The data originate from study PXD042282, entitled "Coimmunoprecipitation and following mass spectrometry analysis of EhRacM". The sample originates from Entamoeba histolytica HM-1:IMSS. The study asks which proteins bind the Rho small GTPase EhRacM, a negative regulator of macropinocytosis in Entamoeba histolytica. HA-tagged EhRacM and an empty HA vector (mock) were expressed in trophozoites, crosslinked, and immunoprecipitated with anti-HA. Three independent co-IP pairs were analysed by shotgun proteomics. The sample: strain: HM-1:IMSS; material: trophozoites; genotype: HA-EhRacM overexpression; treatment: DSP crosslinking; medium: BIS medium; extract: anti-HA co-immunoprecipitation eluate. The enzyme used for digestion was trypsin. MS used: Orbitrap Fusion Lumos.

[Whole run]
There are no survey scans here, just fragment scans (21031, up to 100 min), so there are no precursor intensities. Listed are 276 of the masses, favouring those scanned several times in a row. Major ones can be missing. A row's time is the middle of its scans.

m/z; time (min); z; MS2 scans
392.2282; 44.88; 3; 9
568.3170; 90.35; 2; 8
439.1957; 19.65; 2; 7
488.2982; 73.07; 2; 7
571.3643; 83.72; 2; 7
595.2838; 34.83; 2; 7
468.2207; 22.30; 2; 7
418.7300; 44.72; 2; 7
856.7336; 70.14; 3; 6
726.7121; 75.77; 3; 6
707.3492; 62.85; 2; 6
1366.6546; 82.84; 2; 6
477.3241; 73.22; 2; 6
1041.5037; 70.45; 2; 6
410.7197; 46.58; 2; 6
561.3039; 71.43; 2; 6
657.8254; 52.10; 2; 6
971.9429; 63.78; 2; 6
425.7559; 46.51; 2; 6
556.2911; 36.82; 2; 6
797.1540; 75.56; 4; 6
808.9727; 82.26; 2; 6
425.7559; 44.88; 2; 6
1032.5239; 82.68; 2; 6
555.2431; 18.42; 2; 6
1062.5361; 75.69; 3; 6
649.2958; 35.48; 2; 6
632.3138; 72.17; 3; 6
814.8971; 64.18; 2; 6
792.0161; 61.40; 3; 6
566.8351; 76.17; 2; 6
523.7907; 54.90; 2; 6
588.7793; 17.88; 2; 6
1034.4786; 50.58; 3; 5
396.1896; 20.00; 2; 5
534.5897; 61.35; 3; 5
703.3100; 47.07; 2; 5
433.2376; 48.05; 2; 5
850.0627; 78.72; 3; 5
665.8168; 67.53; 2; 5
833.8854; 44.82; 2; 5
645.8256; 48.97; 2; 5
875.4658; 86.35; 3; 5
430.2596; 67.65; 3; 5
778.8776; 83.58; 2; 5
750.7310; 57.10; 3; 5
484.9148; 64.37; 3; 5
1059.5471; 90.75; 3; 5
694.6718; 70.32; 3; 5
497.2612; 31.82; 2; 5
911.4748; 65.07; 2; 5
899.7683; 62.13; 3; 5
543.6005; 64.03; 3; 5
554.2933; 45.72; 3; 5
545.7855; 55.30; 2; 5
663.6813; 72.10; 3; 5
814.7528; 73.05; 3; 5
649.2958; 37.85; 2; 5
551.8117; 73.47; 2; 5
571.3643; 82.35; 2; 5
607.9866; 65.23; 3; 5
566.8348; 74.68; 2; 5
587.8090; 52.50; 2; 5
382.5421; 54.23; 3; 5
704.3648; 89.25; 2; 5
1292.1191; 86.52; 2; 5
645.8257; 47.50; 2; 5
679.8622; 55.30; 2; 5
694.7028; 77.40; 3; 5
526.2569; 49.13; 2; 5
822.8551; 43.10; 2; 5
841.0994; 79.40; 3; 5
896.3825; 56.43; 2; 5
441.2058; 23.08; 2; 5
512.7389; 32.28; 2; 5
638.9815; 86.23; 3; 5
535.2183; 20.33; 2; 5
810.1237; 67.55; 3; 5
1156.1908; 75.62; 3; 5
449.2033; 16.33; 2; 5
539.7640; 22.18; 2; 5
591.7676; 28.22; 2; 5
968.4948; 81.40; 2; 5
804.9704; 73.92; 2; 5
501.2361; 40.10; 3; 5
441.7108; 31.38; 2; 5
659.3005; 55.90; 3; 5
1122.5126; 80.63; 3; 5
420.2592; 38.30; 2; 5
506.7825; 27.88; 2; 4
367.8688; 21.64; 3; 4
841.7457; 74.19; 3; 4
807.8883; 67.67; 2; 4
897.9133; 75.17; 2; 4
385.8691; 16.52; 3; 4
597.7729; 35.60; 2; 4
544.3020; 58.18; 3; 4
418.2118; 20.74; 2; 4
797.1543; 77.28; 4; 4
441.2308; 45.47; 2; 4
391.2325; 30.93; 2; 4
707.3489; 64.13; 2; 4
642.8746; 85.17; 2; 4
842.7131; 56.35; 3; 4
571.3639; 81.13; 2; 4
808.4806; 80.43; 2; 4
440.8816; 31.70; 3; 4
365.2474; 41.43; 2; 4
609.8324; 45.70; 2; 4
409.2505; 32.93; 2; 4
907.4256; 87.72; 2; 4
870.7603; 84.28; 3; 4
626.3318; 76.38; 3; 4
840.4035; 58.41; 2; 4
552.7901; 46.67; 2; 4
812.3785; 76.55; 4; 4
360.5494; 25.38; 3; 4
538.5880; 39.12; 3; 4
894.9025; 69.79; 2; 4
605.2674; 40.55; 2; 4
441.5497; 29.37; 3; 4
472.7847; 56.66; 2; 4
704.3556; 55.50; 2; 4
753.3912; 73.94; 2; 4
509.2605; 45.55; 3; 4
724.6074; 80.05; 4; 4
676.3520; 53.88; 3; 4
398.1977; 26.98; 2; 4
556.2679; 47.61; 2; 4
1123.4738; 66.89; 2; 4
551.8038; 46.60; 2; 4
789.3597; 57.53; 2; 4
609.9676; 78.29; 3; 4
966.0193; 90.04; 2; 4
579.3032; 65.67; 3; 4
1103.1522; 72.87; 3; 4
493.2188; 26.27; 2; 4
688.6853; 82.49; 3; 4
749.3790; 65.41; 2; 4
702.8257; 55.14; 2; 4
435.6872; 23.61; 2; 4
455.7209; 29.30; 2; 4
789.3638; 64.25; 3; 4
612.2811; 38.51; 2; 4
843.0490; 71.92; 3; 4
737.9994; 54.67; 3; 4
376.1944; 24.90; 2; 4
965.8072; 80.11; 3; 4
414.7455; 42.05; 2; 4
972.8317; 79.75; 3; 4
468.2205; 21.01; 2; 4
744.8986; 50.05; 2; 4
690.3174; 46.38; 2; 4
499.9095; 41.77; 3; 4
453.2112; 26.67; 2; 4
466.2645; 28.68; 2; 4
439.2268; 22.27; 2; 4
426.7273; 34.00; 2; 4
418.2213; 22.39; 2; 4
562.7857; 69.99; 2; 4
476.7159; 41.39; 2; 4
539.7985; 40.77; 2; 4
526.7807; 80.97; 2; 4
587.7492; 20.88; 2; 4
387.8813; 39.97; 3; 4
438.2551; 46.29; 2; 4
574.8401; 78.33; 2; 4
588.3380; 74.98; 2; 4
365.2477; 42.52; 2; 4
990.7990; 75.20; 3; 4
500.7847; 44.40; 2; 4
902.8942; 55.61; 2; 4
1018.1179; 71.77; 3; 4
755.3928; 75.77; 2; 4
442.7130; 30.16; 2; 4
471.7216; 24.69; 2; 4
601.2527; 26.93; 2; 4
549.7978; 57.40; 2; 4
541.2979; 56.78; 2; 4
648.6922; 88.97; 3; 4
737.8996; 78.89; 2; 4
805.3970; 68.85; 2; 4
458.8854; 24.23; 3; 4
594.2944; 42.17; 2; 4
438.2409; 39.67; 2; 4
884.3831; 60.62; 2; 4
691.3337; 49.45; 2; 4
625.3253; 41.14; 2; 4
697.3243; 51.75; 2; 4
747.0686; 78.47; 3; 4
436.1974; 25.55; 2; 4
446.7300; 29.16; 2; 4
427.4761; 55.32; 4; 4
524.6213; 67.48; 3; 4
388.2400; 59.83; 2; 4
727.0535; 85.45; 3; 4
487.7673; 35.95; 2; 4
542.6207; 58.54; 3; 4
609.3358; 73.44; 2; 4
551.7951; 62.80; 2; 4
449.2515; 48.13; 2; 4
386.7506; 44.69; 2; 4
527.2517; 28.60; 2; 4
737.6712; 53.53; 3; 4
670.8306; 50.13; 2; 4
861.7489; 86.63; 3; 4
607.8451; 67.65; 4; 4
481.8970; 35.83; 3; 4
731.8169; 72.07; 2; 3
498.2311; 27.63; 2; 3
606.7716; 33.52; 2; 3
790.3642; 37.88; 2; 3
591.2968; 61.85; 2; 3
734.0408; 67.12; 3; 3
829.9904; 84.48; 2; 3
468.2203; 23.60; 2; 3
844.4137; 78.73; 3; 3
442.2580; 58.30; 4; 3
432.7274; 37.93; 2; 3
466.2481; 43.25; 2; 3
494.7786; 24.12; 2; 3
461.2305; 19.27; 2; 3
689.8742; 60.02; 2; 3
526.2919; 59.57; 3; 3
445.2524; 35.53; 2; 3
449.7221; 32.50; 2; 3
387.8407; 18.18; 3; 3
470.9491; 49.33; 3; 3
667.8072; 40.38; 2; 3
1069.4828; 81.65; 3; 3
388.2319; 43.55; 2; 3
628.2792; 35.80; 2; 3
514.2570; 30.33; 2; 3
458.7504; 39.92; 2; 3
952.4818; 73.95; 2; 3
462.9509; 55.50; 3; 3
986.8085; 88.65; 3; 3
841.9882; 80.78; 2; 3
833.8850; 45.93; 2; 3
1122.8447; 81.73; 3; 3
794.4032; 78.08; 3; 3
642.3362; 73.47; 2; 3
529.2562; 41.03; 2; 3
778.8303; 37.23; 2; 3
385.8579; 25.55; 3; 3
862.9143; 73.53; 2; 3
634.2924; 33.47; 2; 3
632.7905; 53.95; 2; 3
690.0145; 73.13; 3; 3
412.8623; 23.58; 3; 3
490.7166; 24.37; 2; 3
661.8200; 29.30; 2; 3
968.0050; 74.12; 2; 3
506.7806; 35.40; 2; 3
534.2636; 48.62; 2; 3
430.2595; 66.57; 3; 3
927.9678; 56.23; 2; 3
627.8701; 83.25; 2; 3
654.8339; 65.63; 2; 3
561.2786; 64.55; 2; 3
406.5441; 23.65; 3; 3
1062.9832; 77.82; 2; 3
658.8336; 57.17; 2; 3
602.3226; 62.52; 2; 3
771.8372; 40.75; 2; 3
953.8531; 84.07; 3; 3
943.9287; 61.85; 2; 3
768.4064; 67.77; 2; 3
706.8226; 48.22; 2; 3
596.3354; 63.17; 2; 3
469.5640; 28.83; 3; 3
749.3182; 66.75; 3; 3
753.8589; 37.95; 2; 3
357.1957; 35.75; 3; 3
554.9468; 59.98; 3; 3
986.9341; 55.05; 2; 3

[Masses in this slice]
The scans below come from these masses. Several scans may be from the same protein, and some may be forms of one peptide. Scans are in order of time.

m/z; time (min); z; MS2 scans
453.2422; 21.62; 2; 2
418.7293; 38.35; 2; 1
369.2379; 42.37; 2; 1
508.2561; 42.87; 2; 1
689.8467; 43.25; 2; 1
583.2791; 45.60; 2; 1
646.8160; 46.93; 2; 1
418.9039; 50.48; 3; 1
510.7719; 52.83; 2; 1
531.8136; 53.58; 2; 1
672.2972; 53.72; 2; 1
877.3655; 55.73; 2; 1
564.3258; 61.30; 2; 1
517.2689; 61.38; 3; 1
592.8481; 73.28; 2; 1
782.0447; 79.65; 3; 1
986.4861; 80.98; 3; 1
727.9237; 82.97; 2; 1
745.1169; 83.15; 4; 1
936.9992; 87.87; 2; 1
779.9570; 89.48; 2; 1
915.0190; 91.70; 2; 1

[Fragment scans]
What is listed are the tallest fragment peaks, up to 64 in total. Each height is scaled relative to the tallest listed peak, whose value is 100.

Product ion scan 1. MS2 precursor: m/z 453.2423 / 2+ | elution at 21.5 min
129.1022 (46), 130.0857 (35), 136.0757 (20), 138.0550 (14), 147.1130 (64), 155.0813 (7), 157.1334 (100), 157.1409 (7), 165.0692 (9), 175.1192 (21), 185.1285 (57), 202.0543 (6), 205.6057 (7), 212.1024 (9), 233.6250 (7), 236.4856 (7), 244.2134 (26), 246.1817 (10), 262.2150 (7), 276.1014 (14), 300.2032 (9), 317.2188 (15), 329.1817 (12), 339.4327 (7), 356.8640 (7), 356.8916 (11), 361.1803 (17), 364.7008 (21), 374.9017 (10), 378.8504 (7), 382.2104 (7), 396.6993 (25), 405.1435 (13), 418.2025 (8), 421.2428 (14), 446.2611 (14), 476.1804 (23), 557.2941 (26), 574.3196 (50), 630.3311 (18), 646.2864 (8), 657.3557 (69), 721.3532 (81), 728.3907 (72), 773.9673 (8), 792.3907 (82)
Candidate: LAM(+15.99)QEAVK
Est. probability: 0.99
Also possible: none
Fragment matches:
147.1130  y1
246.1817  y2
317.2188  y3
446.2611  y4
574.3196  y5
721.3532  y6
361.1803  y6(2+)
792.3907  y7
396.6993  y7(2+)
185.1285  b2
129.1022  y1-18
130.0857  y1-17
557.2941  y5-17
657.3557  y6-64
329.1817  y6-64(2+)
728.3907  y7-64
364.7008  y7-64(2+)
157.1334  a2
421.2428  precursor-64(2+)
276.1014  internal M(+15.99)Q
405.1435  internal M(+15.99)QE
476.1804  internal AM(+15.99)QE

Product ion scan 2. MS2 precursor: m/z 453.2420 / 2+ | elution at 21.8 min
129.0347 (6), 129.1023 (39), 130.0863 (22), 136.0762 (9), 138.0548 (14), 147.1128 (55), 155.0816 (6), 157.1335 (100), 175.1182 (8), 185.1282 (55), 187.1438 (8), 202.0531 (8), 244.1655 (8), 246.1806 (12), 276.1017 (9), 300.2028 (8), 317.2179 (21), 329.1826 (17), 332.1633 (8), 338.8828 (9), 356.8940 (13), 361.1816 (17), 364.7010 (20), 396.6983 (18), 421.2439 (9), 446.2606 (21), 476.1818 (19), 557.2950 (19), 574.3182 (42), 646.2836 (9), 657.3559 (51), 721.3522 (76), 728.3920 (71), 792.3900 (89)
The same precursor as scan 1 and at about the same time. Shared peaks include that scan's y2, y3, y4, y5, y6, y6(2+), y7 and y7(2+).
Candidate: LAM(+15.99)QEAVK
Est. probability: 0.99
Also possible: none
Fragment matches:
147.1128  y1
246.1806  y2
317.2179  y3
446.2606  y4
574.3182  y5
721.3522  y6
361.1816  y6(2+)
792.3900  y7
396.6983  y7(2+)
185.1282  b2
332.1633  b3
129.1023  y1-18
130.0863  y1-17
557.2950  y5-17
657.3559  y6-64
329.1826  y6-64(2+)
728.3920  y7-64
364.7010  y7-64(2+)
157.1335  a2
421.2439  precursor-64(2+)
276.1017  internal M(+15.99)Q
476.1818  internal AM(+15.99)QE

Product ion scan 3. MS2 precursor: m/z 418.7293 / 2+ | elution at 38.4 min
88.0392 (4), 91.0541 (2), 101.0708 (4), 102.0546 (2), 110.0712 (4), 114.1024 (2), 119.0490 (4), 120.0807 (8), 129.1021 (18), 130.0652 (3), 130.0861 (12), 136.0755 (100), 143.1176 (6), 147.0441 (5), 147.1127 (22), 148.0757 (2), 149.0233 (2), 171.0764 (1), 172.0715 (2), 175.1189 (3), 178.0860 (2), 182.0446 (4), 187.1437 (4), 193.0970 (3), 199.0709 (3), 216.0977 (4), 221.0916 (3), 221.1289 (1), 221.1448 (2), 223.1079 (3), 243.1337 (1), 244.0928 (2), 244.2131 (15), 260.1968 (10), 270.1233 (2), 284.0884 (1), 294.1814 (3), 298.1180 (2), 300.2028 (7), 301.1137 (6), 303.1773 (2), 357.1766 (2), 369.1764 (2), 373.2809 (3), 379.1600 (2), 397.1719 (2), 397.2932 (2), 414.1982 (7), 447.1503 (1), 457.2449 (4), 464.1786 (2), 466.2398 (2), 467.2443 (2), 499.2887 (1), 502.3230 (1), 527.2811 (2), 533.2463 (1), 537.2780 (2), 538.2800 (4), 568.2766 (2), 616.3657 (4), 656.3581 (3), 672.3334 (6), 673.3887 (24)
Candidate: YGNELIK
Est. probability: 0.99
Also possible: none
Fragment matches:
147.1127  y1
260.1968  y2
373.2809  y3
502.3230  y4
616.3657  y5
673.3887  y6
221.0916  b2
464.1786  b4
129.1021  y1-18
130.0861  y1-17
656.3581  y6-17
447.1503  b4-17
672.3334  b6-18
193.0970  a2
172.0715  internal GN
216.0977  internal NE-28
243.1337  internal EL
244.0928  internal NE
301.1137  internal GNE
357.1766  internal NEL
414.1982  internal GNEL
102.0546  immonium E
136.0755  immonium Y

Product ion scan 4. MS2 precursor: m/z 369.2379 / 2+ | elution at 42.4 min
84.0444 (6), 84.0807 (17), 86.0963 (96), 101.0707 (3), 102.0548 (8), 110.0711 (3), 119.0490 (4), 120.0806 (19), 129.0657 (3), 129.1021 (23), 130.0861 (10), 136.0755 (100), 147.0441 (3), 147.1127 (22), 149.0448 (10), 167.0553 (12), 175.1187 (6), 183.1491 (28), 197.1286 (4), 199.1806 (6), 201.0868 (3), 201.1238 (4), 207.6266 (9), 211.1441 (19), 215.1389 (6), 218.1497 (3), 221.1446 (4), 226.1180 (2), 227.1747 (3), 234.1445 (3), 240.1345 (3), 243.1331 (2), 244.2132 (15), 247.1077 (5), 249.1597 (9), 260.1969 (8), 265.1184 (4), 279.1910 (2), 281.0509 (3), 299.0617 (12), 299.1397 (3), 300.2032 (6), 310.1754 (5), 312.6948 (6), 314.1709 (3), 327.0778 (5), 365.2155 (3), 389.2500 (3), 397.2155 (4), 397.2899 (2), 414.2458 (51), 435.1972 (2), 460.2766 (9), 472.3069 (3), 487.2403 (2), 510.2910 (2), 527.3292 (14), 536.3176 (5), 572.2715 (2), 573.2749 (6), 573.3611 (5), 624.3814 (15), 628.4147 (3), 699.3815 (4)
Candidate: LPLPAAR
Est. probability: 0.95
Also possible: none
Fragment matches:
175.1187  y1
414.2458  y4
207.6266  y4(2+)
527.3292  y5
624.3814  y6
312.6948  y6(2+)
211.1441  b2
397.2155  y4-17
183.1491  a2
240.1345  internal PAA
86.0963  immonium L/I

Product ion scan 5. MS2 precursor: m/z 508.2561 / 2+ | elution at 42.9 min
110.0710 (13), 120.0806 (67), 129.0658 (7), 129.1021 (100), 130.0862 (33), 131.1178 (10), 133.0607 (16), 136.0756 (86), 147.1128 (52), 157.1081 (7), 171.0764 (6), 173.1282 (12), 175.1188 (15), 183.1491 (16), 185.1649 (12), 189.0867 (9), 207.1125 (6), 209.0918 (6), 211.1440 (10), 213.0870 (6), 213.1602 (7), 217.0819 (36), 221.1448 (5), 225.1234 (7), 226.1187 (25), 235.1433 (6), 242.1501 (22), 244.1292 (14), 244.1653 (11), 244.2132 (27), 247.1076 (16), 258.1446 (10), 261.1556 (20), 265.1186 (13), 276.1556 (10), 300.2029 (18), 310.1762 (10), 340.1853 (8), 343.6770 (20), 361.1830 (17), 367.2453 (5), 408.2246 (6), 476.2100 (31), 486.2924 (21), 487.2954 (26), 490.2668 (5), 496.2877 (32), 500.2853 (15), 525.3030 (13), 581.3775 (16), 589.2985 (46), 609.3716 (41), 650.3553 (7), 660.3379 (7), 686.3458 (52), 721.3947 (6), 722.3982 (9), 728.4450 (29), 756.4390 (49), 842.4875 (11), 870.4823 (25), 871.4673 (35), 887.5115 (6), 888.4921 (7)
Candidate: TDLPLN(+0.98)GER
Est. probability: 0.99
Also possible: none
Fragment matches:
175.1188  y1
361.1830  y3
476.2100  y4
589.2985  y5
686.3458  y6
343.6770  y6(2+)
217.0819  b2
157.1081  y1-18
189.0867  a2

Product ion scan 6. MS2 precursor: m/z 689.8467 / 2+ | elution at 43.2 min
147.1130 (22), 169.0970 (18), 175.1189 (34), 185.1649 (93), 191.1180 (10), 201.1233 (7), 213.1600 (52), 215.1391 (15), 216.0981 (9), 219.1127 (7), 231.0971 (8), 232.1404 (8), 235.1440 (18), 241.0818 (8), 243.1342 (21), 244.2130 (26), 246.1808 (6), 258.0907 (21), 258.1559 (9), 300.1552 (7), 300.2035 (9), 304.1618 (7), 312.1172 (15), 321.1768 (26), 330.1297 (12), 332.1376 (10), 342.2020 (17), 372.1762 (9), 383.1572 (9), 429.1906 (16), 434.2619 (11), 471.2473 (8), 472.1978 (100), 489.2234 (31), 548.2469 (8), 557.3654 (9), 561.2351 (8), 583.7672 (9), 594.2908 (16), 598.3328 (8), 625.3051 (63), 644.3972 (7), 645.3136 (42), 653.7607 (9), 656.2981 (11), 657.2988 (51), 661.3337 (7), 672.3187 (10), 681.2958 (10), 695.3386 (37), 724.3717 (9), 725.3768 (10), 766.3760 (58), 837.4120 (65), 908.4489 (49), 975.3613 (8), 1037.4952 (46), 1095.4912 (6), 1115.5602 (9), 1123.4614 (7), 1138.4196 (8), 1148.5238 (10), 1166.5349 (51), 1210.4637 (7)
Candidate: VLEEAAATC(+57.02)ISSK
Est. probability: 0.99
Also possible: none
Fragment matches:
147.1130  y1
321.1768  y3
434.2619  y4
594.2908  y5
695.3386  y6
766.3760  y7
837.4120  y8
908.4489  y9
1037.4952  y10
1166.5349  y11
583.7672  y11(2+)
213.1600  b2
342.2020  b3
471.2473  b4
1148.5238  y11-18
185.1649  a2
201.1233  internal IS
215.1391  internal LE-28
243.1342  internal LE
312.1172  internal EEA-18
330.1297  internal EEA
372.1762  internal LEE

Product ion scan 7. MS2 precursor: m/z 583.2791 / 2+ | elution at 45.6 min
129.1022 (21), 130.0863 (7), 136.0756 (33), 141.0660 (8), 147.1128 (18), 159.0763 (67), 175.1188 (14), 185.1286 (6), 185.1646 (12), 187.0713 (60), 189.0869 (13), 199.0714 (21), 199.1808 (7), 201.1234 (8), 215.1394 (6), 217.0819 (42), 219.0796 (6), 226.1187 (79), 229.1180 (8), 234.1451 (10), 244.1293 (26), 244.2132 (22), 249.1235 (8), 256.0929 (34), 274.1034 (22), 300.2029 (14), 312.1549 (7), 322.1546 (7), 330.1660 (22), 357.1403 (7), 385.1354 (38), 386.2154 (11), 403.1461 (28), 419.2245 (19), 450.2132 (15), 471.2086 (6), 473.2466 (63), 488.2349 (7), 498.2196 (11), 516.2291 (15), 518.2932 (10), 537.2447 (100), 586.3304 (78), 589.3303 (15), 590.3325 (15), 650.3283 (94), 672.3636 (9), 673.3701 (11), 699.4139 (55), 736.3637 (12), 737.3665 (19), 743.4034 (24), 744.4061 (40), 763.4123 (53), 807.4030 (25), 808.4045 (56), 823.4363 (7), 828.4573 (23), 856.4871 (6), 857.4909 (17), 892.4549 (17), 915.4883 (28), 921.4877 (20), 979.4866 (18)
Candidate: DASELLSQM(+15.99)R
Est. probability: 0.99
Also possible: none
Fragment matches:
175.1188  y1
322.1546  y2
450.2132  y3
537.2447  y4
650.3283  y5
763.4123  y6
892.4549  y7
979.4866  y8
187.0713  b2
274.1034  b3
403.1461  b4
516.2291  b5
386.2154  y3-64
473.2466  y4-64
586.3304  y5-64
699.4139  y6-64
828.4573  y7-64
915.4883  y8-64
256.0929  b3-18
385.1354  b4-18
498.2196  b5-18
159.0763  a2
488.2349  a5
312.1549  internal SEL-18
330.1660  internal SEL
Further peaks fit a co-eluting peptide: GSVIAM(+15.99)AVNASK [z=2] - y1 147.1128, y2 234.1451, b3 244.1293, y4 419.2245, y5 518.2932, y6 589.3303, y7 736.3637, y8 807.4030

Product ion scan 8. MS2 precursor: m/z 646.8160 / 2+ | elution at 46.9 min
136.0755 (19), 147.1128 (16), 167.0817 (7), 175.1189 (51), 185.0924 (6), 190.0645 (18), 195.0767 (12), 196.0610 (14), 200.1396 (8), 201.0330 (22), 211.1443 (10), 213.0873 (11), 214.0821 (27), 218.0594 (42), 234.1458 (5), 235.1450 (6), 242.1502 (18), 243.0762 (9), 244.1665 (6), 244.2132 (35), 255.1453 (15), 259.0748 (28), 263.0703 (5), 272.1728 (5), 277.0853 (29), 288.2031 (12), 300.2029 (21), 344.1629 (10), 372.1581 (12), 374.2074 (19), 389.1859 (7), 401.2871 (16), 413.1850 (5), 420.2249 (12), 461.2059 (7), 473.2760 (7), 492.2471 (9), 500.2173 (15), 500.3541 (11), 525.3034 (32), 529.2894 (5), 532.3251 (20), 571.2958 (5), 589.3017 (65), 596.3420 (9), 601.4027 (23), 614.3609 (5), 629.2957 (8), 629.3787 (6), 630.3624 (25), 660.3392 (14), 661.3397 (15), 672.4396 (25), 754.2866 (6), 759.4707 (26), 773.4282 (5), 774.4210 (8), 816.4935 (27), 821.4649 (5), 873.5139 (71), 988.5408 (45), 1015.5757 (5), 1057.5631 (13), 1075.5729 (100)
Candidate: GC(+57.02)SDGGSATVLLR
Est. probability: 0.99
Also possible: none
Fragment matches:
175.1189  y1
288.2031  y2
401.2871  y3
500.3541  y4
601.4027  y5
672.4396  y6
759.4707  y7
816.4935  y8
873.5139  y9
988.5408  y10
1075.5729  y11
218.0594  b2
1057.5631  y11-18
529.2894  y11-18(2+)
190.0645  a2

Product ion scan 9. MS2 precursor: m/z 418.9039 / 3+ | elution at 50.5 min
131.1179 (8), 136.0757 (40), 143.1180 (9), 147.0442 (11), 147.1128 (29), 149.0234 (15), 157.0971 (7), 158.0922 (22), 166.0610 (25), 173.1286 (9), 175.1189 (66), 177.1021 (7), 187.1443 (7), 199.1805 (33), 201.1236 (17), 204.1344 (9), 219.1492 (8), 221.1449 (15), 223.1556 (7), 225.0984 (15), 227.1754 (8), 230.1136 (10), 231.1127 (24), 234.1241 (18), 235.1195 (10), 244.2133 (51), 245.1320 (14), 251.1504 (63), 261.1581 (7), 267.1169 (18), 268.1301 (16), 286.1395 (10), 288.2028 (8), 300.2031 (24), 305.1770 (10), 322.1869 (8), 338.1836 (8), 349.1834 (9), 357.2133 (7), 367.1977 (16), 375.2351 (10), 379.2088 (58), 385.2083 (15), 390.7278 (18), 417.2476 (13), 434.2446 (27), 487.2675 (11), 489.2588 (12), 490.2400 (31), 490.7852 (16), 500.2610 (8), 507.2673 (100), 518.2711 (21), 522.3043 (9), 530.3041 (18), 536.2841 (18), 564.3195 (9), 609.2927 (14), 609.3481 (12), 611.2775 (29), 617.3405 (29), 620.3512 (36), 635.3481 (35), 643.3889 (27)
Candidate: IHPSTVIQGFR
Est. probability: 0.99
Also possible: none
Fragment matches:
175.1189  y1
322.1869  y2
379.2088  y3
507.2673  y4
620.3512  y5
251.1504  b2
536.2841  b5
635.3481  b6
158.0922  y1-17
489.2588  y4-18
490.2400  y4-17
518.2711  b5-18
617.3405  b6-18
223.1556  a2
268.1301  internal PST-18
286.1395  internal PST
385.2083  internal PSTV

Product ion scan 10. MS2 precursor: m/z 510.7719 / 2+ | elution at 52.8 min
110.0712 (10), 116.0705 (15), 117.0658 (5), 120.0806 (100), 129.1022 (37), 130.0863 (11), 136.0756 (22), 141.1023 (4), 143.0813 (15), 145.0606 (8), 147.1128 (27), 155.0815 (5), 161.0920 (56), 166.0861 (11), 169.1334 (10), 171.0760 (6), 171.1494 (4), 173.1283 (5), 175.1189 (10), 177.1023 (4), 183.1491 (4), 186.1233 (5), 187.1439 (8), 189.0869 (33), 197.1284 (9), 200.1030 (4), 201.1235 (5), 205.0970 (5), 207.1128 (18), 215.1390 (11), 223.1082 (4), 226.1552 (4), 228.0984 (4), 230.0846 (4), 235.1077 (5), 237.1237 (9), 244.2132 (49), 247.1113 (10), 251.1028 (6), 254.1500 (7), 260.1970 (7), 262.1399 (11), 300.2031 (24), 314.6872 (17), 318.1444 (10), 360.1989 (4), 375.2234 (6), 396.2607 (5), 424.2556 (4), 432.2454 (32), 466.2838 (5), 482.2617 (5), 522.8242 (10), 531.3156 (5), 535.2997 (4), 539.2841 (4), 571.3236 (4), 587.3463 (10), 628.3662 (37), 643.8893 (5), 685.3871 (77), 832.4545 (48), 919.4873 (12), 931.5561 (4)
Candidate: TSFGPVGLDK
Est. probability: 0.99
Also possible: none
Fragment matches:
147.1128  y1
262.1399  y2
375.2234  y3
432.2454  y4
531.3156  y5
628.3662  y6
314.6872  y6(2+)
685.3871  y7
832.4545  y8
919.4873  y9
189.0869  b2
129.1022  y1-18
130.0863  y1-17
171.0760  b2-18
318.1444  b3-18
161.0920  a2
155.0815  internal GP
169.1334  internal PV-28
177.1023  internal FG-28
197.1284  internal PV
205.0970  internal FG
207.1128  internal SF-28
235.1077  internal SF
254.1500  internal GPV
482.2617  internal PVGLD
120.0806  immonium F

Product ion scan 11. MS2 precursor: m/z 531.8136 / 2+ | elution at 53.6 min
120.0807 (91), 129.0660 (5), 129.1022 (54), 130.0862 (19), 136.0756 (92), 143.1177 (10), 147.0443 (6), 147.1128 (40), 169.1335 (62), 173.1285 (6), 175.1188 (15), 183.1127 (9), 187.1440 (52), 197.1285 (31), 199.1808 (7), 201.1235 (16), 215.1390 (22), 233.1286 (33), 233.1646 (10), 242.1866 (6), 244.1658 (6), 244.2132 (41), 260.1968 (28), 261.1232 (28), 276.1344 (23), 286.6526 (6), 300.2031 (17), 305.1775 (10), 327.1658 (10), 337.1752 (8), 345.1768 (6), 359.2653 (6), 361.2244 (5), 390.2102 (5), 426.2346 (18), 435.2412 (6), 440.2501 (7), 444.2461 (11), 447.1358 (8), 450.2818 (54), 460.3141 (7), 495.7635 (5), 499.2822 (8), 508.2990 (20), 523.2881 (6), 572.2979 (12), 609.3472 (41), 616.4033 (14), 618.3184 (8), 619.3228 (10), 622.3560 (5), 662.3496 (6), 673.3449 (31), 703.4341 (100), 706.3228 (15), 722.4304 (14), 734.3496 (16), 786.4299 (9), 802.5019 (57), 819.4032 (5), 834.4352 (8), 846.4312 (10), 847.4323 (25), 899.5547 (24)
Candidate: YPVSGVTVLK
Est. probability: 0.99
Also possible: none
Fragment matches:
147.1128  y1
260.1968  y2
359.2653  y3
460.3141  y4
616.4033  y6
703.4341  y7
802.5019  y8
899.5547  y9
450.2818  y9(2+)
261.1232  b2
129.1022  y1-18
130.0862  y1-17
242.1866  y2-18
233.1286  a2
345.1768  internal SGVT
440.2501  internal PVSGV
136.0756  immonium Y

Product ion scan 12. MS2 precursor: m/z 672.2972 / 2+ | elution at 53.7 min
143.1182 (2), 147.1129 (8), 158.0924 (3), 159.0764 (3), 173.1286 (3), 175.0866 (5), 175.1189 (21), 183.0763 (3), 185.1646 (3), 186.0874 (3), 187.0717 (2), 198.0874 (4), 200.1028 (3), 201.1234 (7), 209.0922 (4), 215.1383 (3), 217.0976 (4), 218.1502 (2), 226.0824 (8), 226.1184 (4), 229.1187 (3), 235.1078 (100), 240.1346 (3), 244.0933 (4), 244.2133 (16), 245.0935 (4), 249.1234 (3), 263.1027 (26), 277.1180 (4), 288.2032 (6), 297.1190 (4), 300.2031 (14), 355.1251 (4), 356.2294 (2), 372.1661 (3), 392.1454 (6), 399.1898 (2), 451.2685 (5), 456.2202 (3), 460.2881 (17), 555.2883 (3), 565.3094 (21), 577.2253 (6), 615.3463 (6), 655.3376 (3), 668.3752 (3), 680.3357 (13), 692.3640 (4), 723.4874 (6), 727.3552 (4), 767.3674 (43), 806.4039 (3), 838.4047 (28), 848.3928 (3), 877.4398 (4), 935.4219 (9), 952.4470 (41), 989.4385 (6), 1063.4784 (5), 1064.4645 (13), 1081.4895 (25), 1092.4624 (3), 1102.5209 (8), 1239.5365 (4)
Candidate: DFENASDNYLR
Est. probability: 0.99
Also possible: none
Fragment matches:
175.1189  y1
288.2032  y2
451.2685  y3
565.3094  y4
680.3357  y5
767.3674  y6
838.4047  y7
952.4470  y8
1081.4895  y9
263.1027  b2
392.1454  b3
577.2253  b5
158.0924  y1-17
935.4219  y8-17
1063.4784  y9-18
1064.4645  y9-17
245.0935  b2-18
235.1078  a2
159.0764  internal AS
186.0874  internal NA
226.0824  internal EN-18
244.0933  internal EN
249.1234  internal FE-28
277.1180  internal FE

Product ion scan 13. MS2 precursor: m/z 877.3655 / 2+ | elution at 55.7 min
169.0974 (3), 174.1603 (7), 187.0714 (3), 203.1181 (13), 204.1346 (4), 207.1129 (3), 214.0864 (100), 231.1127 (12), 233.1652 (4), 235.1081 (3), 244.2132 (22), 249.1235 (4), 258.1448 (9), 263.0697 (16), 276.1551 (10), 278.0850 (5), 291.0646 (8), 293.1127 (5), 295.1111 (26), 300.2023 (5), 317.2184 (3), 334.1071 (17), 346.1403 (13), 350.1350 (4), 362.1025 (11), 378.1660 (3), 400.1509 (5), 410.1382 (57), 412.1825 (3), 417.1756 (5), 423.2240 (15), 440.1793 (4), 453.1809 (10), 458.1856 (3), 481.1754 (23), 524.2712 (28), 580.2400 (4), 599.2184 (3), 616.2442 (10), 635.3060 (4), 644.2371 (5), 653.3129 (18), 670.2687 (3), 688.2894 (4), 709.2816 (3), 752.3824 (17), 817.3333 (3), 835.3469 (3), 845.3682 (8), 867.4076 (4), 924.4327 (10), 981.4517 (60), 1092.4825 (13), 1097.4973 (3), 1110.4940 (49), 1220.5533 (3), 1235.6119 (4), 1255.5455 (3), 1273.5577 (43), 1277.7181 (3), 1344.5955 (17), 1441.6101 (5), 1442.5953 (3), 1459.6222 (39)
Candidate: FM(+15.99)DAYEGGDVETFEK
Est. probability: 0.99
Also possible: none
Fragment matches:
276.1551  y2
423.2240  y3
524.2712  y4
653.3129  y5
752.3824  y6
867.4076  y7
924.4327  y8
981.4517  y9
1110.4940  y10
1273.5577  y11
1344.5955  y12
1459.6222  y13
295.1111  b2
410.1382  b3
481.1754  b4
644.2371  b5
258.1448  y2-18
635.3060  y5-18
1092.4825  y10-18
1255.5455  y11-18
1441.6101  y13-18
1442.5953  y13-17
231.1127  b2-64
346.1403  b3-64
417.1756  b4-64
580.2400  b5-64
709.2816  b6-64
453.1809  a4
616.2442  a5
845.3682  precursor-64(2+)
187.0714  internal DA
207.1129  internal AY-28
235.1081  internal AY
249.1235  internal TF
263.0697  internal M(+15.99)D
293.1127  internal YE
334.1071  internal M(+15.99)DA
350.1350  internal DAY
378.1660  internal ETF

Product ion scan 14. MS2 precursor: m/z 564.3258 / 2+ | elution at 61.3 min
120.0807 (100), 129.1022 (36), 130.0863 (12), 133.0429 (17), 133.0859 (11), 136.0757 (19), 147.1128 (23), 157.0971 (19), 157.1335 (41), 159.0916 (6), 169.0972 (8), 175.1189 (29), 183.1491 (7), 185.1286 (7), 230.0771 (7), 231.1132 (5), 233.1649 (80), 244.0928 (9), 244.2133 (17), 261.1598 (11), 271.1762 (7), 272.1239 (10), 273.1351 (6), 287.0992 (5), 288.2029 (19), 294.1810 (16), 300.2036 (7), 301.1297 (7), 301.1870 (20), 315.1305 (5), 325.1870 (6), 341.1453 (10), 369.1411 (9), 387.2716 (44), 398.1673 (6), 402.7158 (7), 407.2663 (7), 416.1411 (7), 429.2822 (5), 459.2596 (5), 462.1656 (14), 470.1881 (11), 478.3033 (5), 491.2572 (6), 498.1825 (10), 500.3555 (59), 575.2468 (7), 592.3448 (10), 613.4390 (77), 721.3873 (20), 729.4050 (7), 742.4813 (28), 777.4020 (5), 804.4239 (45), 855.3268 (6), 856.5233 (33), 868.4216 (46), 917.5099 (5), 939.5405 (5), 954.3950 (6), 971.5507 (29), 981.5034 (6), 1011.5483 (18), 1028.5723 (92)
Candidate: VGDNELIVLR
Est. probability: 0.99
Also possible: none
Fragment matches:
175.1189  y1
288.2029  y2
387.2716  y3
500.3555  y4
613.4390  y5
742.4813  y6
856.5233  y7
971.5507  y8
1028.5723  y9
157.0971  b2
272.1239  b3
271.1762  y2-17
1011.5483  y9-17
369.1411  b4-17
498.1825  b5-17
129.1022  a2
230.0771  internal DN
244.0928  internal NE
287.0992  internal GDN
416.1411  internal GDNE
Further peaks fit a co-eluting peptide: FIM(+15.99)ENALFK [z=2] - y1 147.1128, b2 261.1598, y2 294.1810, y3 407.2663, y4 478.3033, y5 592.3448, y6 721.3873, y7 868.4216, y8 981.5034

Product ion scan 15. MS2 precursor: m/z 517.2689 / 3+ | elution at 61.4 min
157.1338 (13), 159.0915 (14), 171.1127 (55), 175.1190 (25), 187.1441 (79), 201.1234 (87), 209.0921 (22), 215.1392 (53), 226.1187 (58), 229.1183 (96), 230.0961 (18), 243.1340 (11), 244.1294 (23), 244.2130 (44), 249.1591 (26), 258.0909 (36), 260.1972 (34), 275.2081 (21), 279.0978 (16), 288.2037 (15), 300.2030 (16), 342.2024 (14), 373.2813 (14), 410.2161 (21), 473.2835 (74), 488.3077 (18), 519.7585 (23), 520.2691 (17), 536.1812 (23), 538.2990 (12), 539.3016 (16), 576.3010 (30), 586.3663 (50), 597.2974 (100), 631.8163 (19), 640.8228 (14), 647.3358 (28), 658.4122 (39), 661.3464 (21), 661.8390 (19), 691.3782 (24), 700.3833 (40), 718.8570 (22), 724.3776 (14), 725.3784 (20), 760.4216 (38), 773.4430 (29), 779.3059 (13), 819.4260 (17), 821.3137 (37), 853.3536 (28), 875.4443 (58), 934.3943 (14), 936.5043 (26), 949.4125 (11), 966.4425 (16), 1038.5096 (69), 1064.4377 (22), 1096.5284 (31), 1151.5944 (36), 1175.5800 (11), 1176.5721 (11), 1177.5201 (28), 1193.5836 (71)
Candidate: IDKPC(+57.02)YDGLDLIK
Est. probability: 0.99
Also possible: none
Fragment matches:
260.1972  y2
373.2813  y3
187.1441  y3(2+)
488.3077  y4
658.4122  y6
773.4430  y7
936.5043  y8
1096.5284  y9
1193.5836  y10
597.2974  y10(2+)
661.3464  y11(2+)
718.8570  y12(2+)
229.1183  b2
949.4125  b8
1177.5201  b10
1175.5800  y10-18
201.1234  a2
342.2024  internal LDL
536.1812  internal PC(+57.02)YD

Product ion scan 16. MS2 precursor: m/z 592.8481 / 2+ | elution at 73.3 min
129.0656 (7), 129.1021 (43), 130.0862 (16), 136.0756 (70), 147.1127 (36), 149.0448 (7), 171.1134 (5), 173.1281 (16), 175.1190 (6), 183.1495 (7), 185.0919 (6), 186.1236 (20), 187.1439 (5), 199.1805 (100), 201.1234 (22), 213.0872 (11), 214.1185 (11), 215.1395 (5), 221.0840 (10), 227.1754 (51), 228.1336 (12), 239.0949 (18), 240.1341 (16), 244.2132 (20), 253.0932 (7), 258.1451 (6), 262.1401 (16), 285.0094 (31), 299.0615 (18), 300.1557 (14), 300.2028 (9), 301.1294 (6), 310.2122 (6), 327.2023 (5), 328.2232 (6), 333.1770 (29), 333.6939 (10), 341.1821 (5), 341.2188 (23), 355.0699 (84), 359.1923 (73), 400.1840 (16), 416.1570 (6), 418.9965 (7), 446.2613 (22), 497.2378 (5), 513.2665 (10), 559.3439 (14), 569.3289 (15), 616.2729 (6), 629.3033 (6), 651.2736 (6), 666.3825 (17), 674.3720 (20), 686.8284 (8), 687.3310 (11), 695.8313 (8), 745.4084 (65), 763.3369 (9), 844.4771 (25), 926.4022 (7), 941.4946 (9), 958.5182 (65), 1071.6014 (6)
Candidate: LLNVADIIGEK
Est. probability: 0.99
Also possible: none
Fragment matches:
147.1127  y1
333.1770  y3
446.2613  y4
559.3439  y5
674.3720  y6
745.4084  y7
844.4771  y8
958.5182  y9
1071.6014  y10
227.1754  b2
341.2188  b3
129.1021  y1-18
130.0862  y1-17
258.1451  y2-18
941.4946  y9-17
199.1805  a2
300.1557  internal ADI
327.2023  internal LNV
400.1840  internal NVAD

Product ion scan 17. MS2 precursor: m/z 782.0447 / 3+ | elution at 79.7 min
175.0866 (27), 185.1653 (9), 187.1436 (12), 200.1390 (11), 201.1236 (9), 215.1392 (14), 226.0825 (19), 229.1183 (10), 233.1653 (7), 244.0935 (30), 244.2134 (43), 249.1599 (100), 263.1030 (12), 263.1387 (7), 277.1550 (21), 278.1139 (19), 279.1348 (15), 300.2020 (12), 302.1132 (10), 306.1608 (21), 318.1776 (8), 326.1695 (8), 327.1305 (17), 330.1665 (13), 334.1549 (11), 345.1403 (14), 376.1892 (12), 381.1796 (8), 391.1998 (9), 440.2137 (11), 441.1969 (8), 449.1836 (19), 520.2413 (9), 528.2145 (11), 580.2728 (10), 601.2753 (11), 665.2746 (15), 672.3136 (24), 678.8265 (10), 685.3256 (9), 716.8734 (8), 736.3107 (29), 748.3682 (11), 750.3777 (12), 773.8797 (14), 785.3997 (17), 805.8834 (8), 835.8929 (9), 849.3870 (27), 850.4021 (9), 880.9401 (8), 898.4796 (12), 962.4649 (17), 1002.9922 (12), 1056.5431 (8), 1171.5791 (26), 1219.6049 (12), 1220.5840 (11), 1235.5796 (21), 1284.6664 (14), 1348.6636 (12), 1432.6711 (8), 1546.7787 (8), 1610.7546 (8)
Candidate: LYNETIDFLDSAIIAHM(+15.99)SM(+15.99)K
Est. probability: 0.99
Also possible: none
Fragment matches:
381.1796  y3
528.2145  y4
665.2746  y5
736.3107  y6
1235.5796  y11
1348.6636  y12
748.3682  y13(2+)
1610.7546  y14
805.8834  y14(2+)
277.1550  b2
391.1998  b3
520.2413  b4
849.3870  b7
601.2753  y5-64
672.3136  y6-64
785.3997  y7-64
898.4796  y8-64
1171.5791  y11-64
1284.6664  y12-64
773.8797  y14-64(2+)
249.1599  a2
327.1305  internal NET-18
330.1665  internal TID
345.1403  internal NET
376.1892  internal IDF

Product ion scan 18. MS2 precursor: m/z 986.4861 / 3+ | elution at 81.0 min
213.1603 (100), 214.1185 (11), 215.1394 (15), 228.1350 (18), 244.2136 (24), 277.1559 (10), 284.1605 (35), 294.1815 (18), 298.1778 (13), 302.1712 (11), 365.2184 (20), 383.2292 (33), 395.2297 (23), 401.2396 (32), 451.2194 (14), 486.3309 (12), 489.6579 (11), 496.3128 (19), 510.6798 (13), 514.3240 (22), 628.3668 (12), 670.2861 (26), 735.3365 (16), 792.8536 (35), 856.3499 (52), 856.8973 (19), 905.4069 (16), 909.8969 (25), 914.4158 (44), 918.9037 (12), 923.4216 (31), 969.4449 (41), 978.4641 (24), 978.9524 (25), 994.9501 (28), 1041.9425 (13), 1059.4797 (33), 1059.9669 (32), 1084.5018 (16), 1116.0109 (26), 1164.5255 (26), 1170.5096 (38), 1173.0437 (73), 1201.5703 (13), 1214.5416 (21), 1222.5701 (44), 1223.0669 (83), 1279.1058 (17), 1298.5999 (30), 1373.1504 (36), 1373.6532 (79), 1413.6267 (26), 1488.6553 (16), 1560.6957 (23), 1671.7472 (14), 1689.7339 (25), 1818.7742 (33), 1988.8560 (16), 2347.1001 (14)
Candidate: VISTLVNLEGIEEFDKSNLGEC(+57.02)DTFK
Est. probability: 0.99
Also possible: none
Fragment matches:
294.1815  y2
395.2297  y3
670.2861  y5
856.3499  y7
969.4449  y8
1170.5096  y10
1298.5999  y11
1413.6267  y12
1560.6957  y13
1689.7339  y14
1818.7742  y15
909.8969  y15(2+)
994.9501  y17(2+)
1059.4797  y18(2+)
1116.0109  y19(2+)
1173.0437  y20(2+)
1222.5701  y21(2+)
1279.1058  y22(2+)
1373.1504  y24(2+)
213.1603  b2
401.2396  b4
514.3240  b5
277.1559  y2-17
1671.7472  y14-18
1164.5255  y20-17(2+)
383.2292  b4-18
496.3128  b5-18
486.3309  a5
214.1185  internal VN
215.1394  internal TL
228.1350  internal NL
284.1605  internal IST-18
302.1712  internal IST
1223.0669  y21(2+) iso1
1373.6532  y24(2+) iso1

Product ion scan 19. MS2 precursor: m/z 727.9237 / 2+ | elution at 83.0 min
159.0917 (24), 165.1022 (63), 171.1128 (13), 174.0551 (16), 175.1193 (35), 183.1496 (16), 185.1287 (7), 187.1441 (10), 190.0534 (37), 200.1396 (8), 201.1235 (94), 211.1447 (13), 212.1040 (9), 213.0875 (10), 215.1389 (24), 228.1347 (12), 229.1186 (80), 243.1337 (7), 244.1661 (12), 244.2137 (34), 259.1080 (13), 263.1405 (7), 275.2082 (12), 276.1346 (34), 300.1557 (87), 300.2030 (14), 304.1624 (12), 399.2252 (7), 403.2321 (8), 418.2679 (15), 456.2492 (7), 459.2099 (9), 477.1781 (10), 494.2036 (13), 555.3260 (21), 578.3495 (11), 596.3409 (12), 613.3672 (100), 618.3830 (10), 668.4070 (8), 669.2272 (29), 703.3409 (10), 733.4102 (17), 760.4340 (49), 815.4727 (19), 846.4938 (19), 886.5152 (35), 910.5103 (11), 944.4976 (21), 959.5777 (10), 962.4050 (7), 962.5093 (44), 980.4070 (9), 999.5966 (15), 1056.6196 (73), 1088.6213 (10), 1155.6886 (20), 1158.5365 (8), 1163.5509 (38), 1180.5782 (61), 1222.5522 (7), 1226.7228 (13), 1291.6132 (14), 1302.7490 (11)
Candidate: DIAVGLAFIHSLAK
Est. probability: 0.99
Also possible: none
Fragment matches:
418.2679  y4
555.3260  y5
668.4070  y6
815.4727  y7
886.5152  y8
999.5966  y9
1056.6196  y10
1155.6886  y11
578.3495  y11(2+)
1226.7228  y12
229.1186  b2
300.1557  b3
399.2252  b4
456.2492  b5
200.1396  y2-18
201.1235  a2
228.1347  internal AVG

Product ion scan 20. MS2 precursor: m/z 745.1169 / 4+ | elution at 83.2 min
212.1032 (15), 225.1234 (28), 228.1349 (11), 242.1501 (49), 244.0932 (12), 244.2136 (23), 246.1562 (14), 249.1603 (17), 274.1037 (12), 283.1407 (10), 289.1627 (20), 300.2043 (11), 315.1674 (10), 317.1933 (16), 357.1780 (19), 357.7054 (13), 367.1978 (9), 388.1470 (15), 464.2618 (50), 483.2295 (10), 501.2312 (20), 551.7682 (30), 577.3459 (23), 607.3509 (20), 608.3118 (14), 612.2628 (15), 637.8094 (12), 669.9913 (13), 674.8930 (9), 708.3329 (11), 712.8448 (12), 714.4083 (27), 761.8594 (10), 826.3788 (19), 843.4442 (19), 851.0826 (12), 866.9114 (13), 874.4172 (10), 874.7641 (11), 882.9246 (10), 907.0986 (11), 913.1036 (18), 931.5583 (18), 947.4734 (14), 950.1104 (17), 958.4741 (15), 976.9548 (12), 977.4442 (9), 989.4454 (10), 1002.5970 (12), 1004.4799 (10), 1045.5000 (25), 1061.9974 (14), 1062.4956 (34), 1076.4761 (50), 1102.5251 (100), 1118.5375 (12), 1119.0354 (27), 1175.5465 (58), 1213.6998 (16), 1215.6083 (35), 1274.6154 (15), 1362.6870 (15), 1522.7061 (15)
Candidate: LQDASNLLDDKLEC(+57.02)FIGSDEHIFAAR
Est. probability: 0.99
Also possible: none
Fragment matches:
246.1562  y2
317.1933  y3
464.2618  y4
577.3459  y5
714.4083  y6
357.7054  y6(2+)
843.4442  y7
958.4741  y8
1045.5000  y9
1102.5251  y10
551.7682  y10(2+)
1215.6083  y11
608.3118  y11(2+)
1362.6870  y12
1522.7061  y13
761.8594  y13(2+)
826.3788  y14(2+)
882.9246  y15(2+)
1004.4799  y17(2+)
669.9913  y17(3+)
1061.9974  y18(2+)
708.3329  y18(3+)
1118.5375  y19(2+)
874.4172  y23(3+)
242.1501  b2
357.1780  b3
225.1234  b2-17
612.2628  b6-17
228.1349  internal NL
244.0932  internal QD
274.1037  internal DAS
315.1674  internal SNL
388.1470  internal DASN
1062.4956  y18(2+) iso1
1119.0354  y19(2+) iso1
Further peaks fit a co-eluting peptide: GILGYTEDLVVSSDFVHDNR [z=3] - y2 289.1627, y8 989.4454, y9 1076.4761, y10 1175.5465, y11 1274.6154

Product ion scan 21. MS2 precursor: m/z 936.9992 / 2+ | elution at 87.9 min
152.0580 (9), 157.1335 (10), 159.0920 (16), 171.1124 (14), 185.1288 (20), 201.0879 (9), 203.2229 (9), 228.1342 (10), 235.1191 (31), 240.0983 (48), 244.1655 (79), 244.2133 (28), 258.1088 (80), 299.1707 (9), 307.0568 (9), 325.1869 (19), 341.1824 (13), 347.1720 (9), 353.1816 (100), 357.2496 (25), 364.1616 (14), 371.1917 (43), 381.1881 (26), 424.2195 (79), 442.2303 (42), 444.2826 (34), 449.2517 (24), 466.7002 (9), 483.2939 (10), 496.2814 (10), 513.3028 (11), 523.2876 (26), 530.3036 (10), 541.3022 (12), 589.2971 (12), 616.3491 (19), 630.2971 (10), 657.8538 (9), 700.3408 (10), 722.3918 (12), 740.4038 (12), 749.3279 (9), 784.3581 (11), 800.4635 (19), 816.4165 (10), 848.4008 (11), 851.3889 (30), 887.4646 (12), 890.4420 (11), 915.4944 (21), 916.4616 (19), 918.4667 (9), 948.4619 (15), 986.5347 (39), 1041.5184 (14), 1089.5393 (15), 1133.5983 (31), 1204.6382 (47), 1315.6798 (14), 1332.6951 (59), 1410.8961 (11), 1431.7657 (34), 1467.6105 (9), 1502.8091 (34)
Candidate: EQLAVQAFADALC(+57.02)VIPK
Est. probability: 0.99
Also possible: none
Fragment matches:
244.1655  y2
357.2496  y3
616.3491  y5
800.4635  y7
915.4944  y8
986.5347  y9
1133.5983  y10
1204.6382  y11
1332.6951  y12
1431.7657  y13
1502.8091  y14
258.1088  b2
371.1917  b3
442.2303  b4
541.3022  b5
740.4038  b7
887.4646  b8
449.2517  y8-18(2+)
1315.6798  y12-17
657.8538  y12-18(2+)
240.0983  b2-18
353.1816  b3-18
424.2195  b4-18
523.2876  b5-18
722.3918  b7-18
513.3028  a5
157.1335  internal LA-28
171.1124  internal AV
185.1288  internal LA
228.1342  internal VQ
299.1707  internal AVQ
347.1720  internal QAF

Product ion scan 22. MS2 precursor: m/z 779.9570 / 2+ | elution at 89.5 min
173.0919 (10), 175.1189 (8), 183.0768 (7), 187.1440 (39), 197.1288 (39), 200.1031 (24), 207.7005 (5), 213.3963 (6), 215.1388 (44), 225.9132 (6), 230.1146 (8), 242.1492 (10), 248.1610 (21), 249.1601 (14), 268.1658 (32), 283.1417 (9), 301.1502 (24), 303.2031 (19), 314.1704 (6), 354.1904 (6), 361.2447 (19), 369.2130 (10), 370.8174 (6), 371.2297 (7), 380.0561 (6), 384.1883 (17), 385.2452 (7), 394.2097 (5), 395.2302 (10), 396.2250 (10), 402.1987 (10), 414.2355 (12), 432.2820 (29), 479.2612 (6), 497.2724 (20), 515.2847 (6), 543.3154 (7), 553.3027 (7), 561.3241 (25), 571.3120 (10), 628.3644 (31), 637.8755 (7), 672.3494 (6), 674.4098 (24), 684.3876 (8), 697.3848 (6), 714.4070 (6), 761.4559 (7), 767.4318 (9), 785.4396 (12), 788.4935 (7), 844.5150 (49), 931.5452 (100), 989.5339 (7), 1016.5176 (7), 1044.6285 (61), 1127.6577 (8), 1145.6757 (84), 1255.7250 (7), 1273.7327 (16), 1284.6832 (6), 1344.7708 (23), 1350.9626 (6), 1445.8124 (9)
Candidate: ITAQTLSGLIEALTK
Est. probability: 0.99
Also possible: none
Fragment matches:
248.1610  y2
361.2447  y3
432.2820  y4
561.3241  y5
674.4098  y6
844.5150  y8
931.5452  y9
1044.6285  y10
1145.6757  y11
1273.7327  y12
1344.7708  y13
1445.8124  y14
215.1388  b2
414.2355  b4
515.2847  b5
628.3644  b6
543.3154  y5-18
385.2452  y7-18(2+)
1127.6577  y11-18
1255.7250  y12-18
714.4070  y14-18(2+)
197.1288  b2-18
268.1658  b3-18
396.2250  b4-18
497.2724  b5-18
697.3848  b7-18
187.1440  a2
173.0919  internal TA
200.1031  internal AQ
230.1146  internal QT
283.1417  internal TAQ-18
301.1502  internal TAQ
314.1704  internal IEA
371.2297  internal LSGL
402.1987  internal TAQT

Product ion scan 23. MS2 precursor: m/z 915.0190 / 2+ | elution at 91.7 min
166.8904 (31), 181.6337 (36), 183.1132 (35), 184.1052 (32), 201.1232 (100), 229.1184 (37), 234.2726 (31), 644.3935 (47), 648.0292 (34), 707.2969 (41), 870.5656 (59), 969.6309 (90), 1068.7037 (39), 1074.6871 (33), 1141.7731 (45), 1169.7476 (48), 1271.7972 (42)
Candidate: EVGDGTTTVVILAAELLK
Est. probability: 0.90
Also possible: none
Fragment matches:
644.3935  y6
870.5656  y8
969.6309  y9
1068.7037  y10
1169.7476  y11
229.1184  b2
201.1232  a2

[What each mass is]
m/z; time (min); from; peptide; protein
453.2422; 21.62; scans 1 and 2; LAM(+15.99)QEAVK; T-complex protein 1 subunit alpha (C4LW75)
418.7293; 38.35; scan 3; YGNELIK; T-complex protein 1 subunit alpha (C4LW75)
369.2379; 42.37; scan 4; LPLPAAR; Gamma-soluble NSF attachment protein (C4M2A1)
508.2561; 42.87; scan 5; TDLPLN(+0.98)GER; T-complex protein 1 subunit alpha (C4LW75)
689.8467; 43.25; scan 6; VLEEAAATC(+57.02)ISSK; T-complex protein 1 subunit alpha (C4LW75)
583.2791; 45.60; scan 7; DASELLSQM(+15.99)R; T-complex protein 1 subunit alpha (C4LW75)
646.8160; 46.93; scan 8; GC(+57.02)SDGGSATVLLR; T-complex protein 1 subunit alpha (C4LW75)
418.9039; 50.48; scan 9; IHPSTVIQGFR; T-complex protein 1 subunit alpha (C4LW75)
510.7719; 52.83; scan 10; TSFGPVGLDK; T-complex protein 1 subunit alpha (C4LW75)
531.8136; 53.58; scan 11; YPVSGVTVLK; T-complex protein 1 subunit alpha (C4LW75)
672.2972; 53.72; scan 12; DFENASDNYLR; Gamma-soluble NSF attachment protein (C4M2A1)
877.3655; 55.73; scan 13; FM(+15.99)DAYEGGDVETFEK; Gamma-soluble NSF attachment protein (C4M2A1)
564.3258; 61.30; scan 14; VGDNELIVLR; T-complex protein 1 subunit alpha (C4LW75)
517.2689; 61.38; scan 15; IDKPC(+57.02)YDGLDLIK; T-complex protein 1 subunit alpha (C4LW75)
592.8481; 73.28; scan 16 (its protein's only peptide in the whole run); LLNVADIIGEK; Uncharacterized protein (C4LSI9) (rests on one peptide)
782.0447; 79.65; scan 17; LYNETIDFLDSAIIAHM(+15.99)SM(+15.99)K; Gamma-soluble NSF attachment protein (C4M2A1)
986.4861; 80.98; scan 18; VISTLVNLEGIEEFDKSNLGEC(+57.02)DTFK; T-complex protein 1 subunit alpha (C4LW75)
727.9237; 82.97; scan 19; DIAVGLAFIHSLAK; SH2-protein kinase domain containing protein (C4M7B9)
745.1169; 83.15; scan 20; LQDASNLLDDKLEC(+57.02)FIGSDEHIFAAR; Gamma-soluble NSF attachment protein (C4M2A1)
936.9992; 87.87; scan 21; EQLAVQAFADALC(+57.02)VIPK; T-complex protein 1 subunit alpha (C4LW75)
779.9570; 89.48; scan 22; ITAQTLSGLIEALTK; SH2-protein kinase domain containing protein (C4M7B9)
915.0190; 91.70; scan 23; EVGDGTTTVVILAAELLK; T-complex protein 1 subunit alpha (C4LW75)

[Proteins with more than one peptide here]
- Scans 1, 2, 3, 5, 6, 7, 8, 9, 10, 11, 14, 15, 18, 21 and 23: 14 peptides of T-complex protein 1 subunit alpha (EHI_155220, C4LW75). These scans cover residues 6-14, 37-46, 88-112, 115-133, 149-161, 192-201, 329-354, 358-380, 436-452, 461-470 and 479-491 of its 544 residues.
- Scans 4, 12, 13, 17 and 20: 5 peptides of Gamma-soluble NSF attachment protein (EHI_136210, C4M2A1). These scans cover residues 70-87, 169-188 and 210-250 of its 360 residues.
- Scans 19 and 22: 2 peptides of SH2-protein kinase domain containing protein (EHI_055990, C4M7B9). These scans cover residues 132-145 and 462-476 of its 495 residues.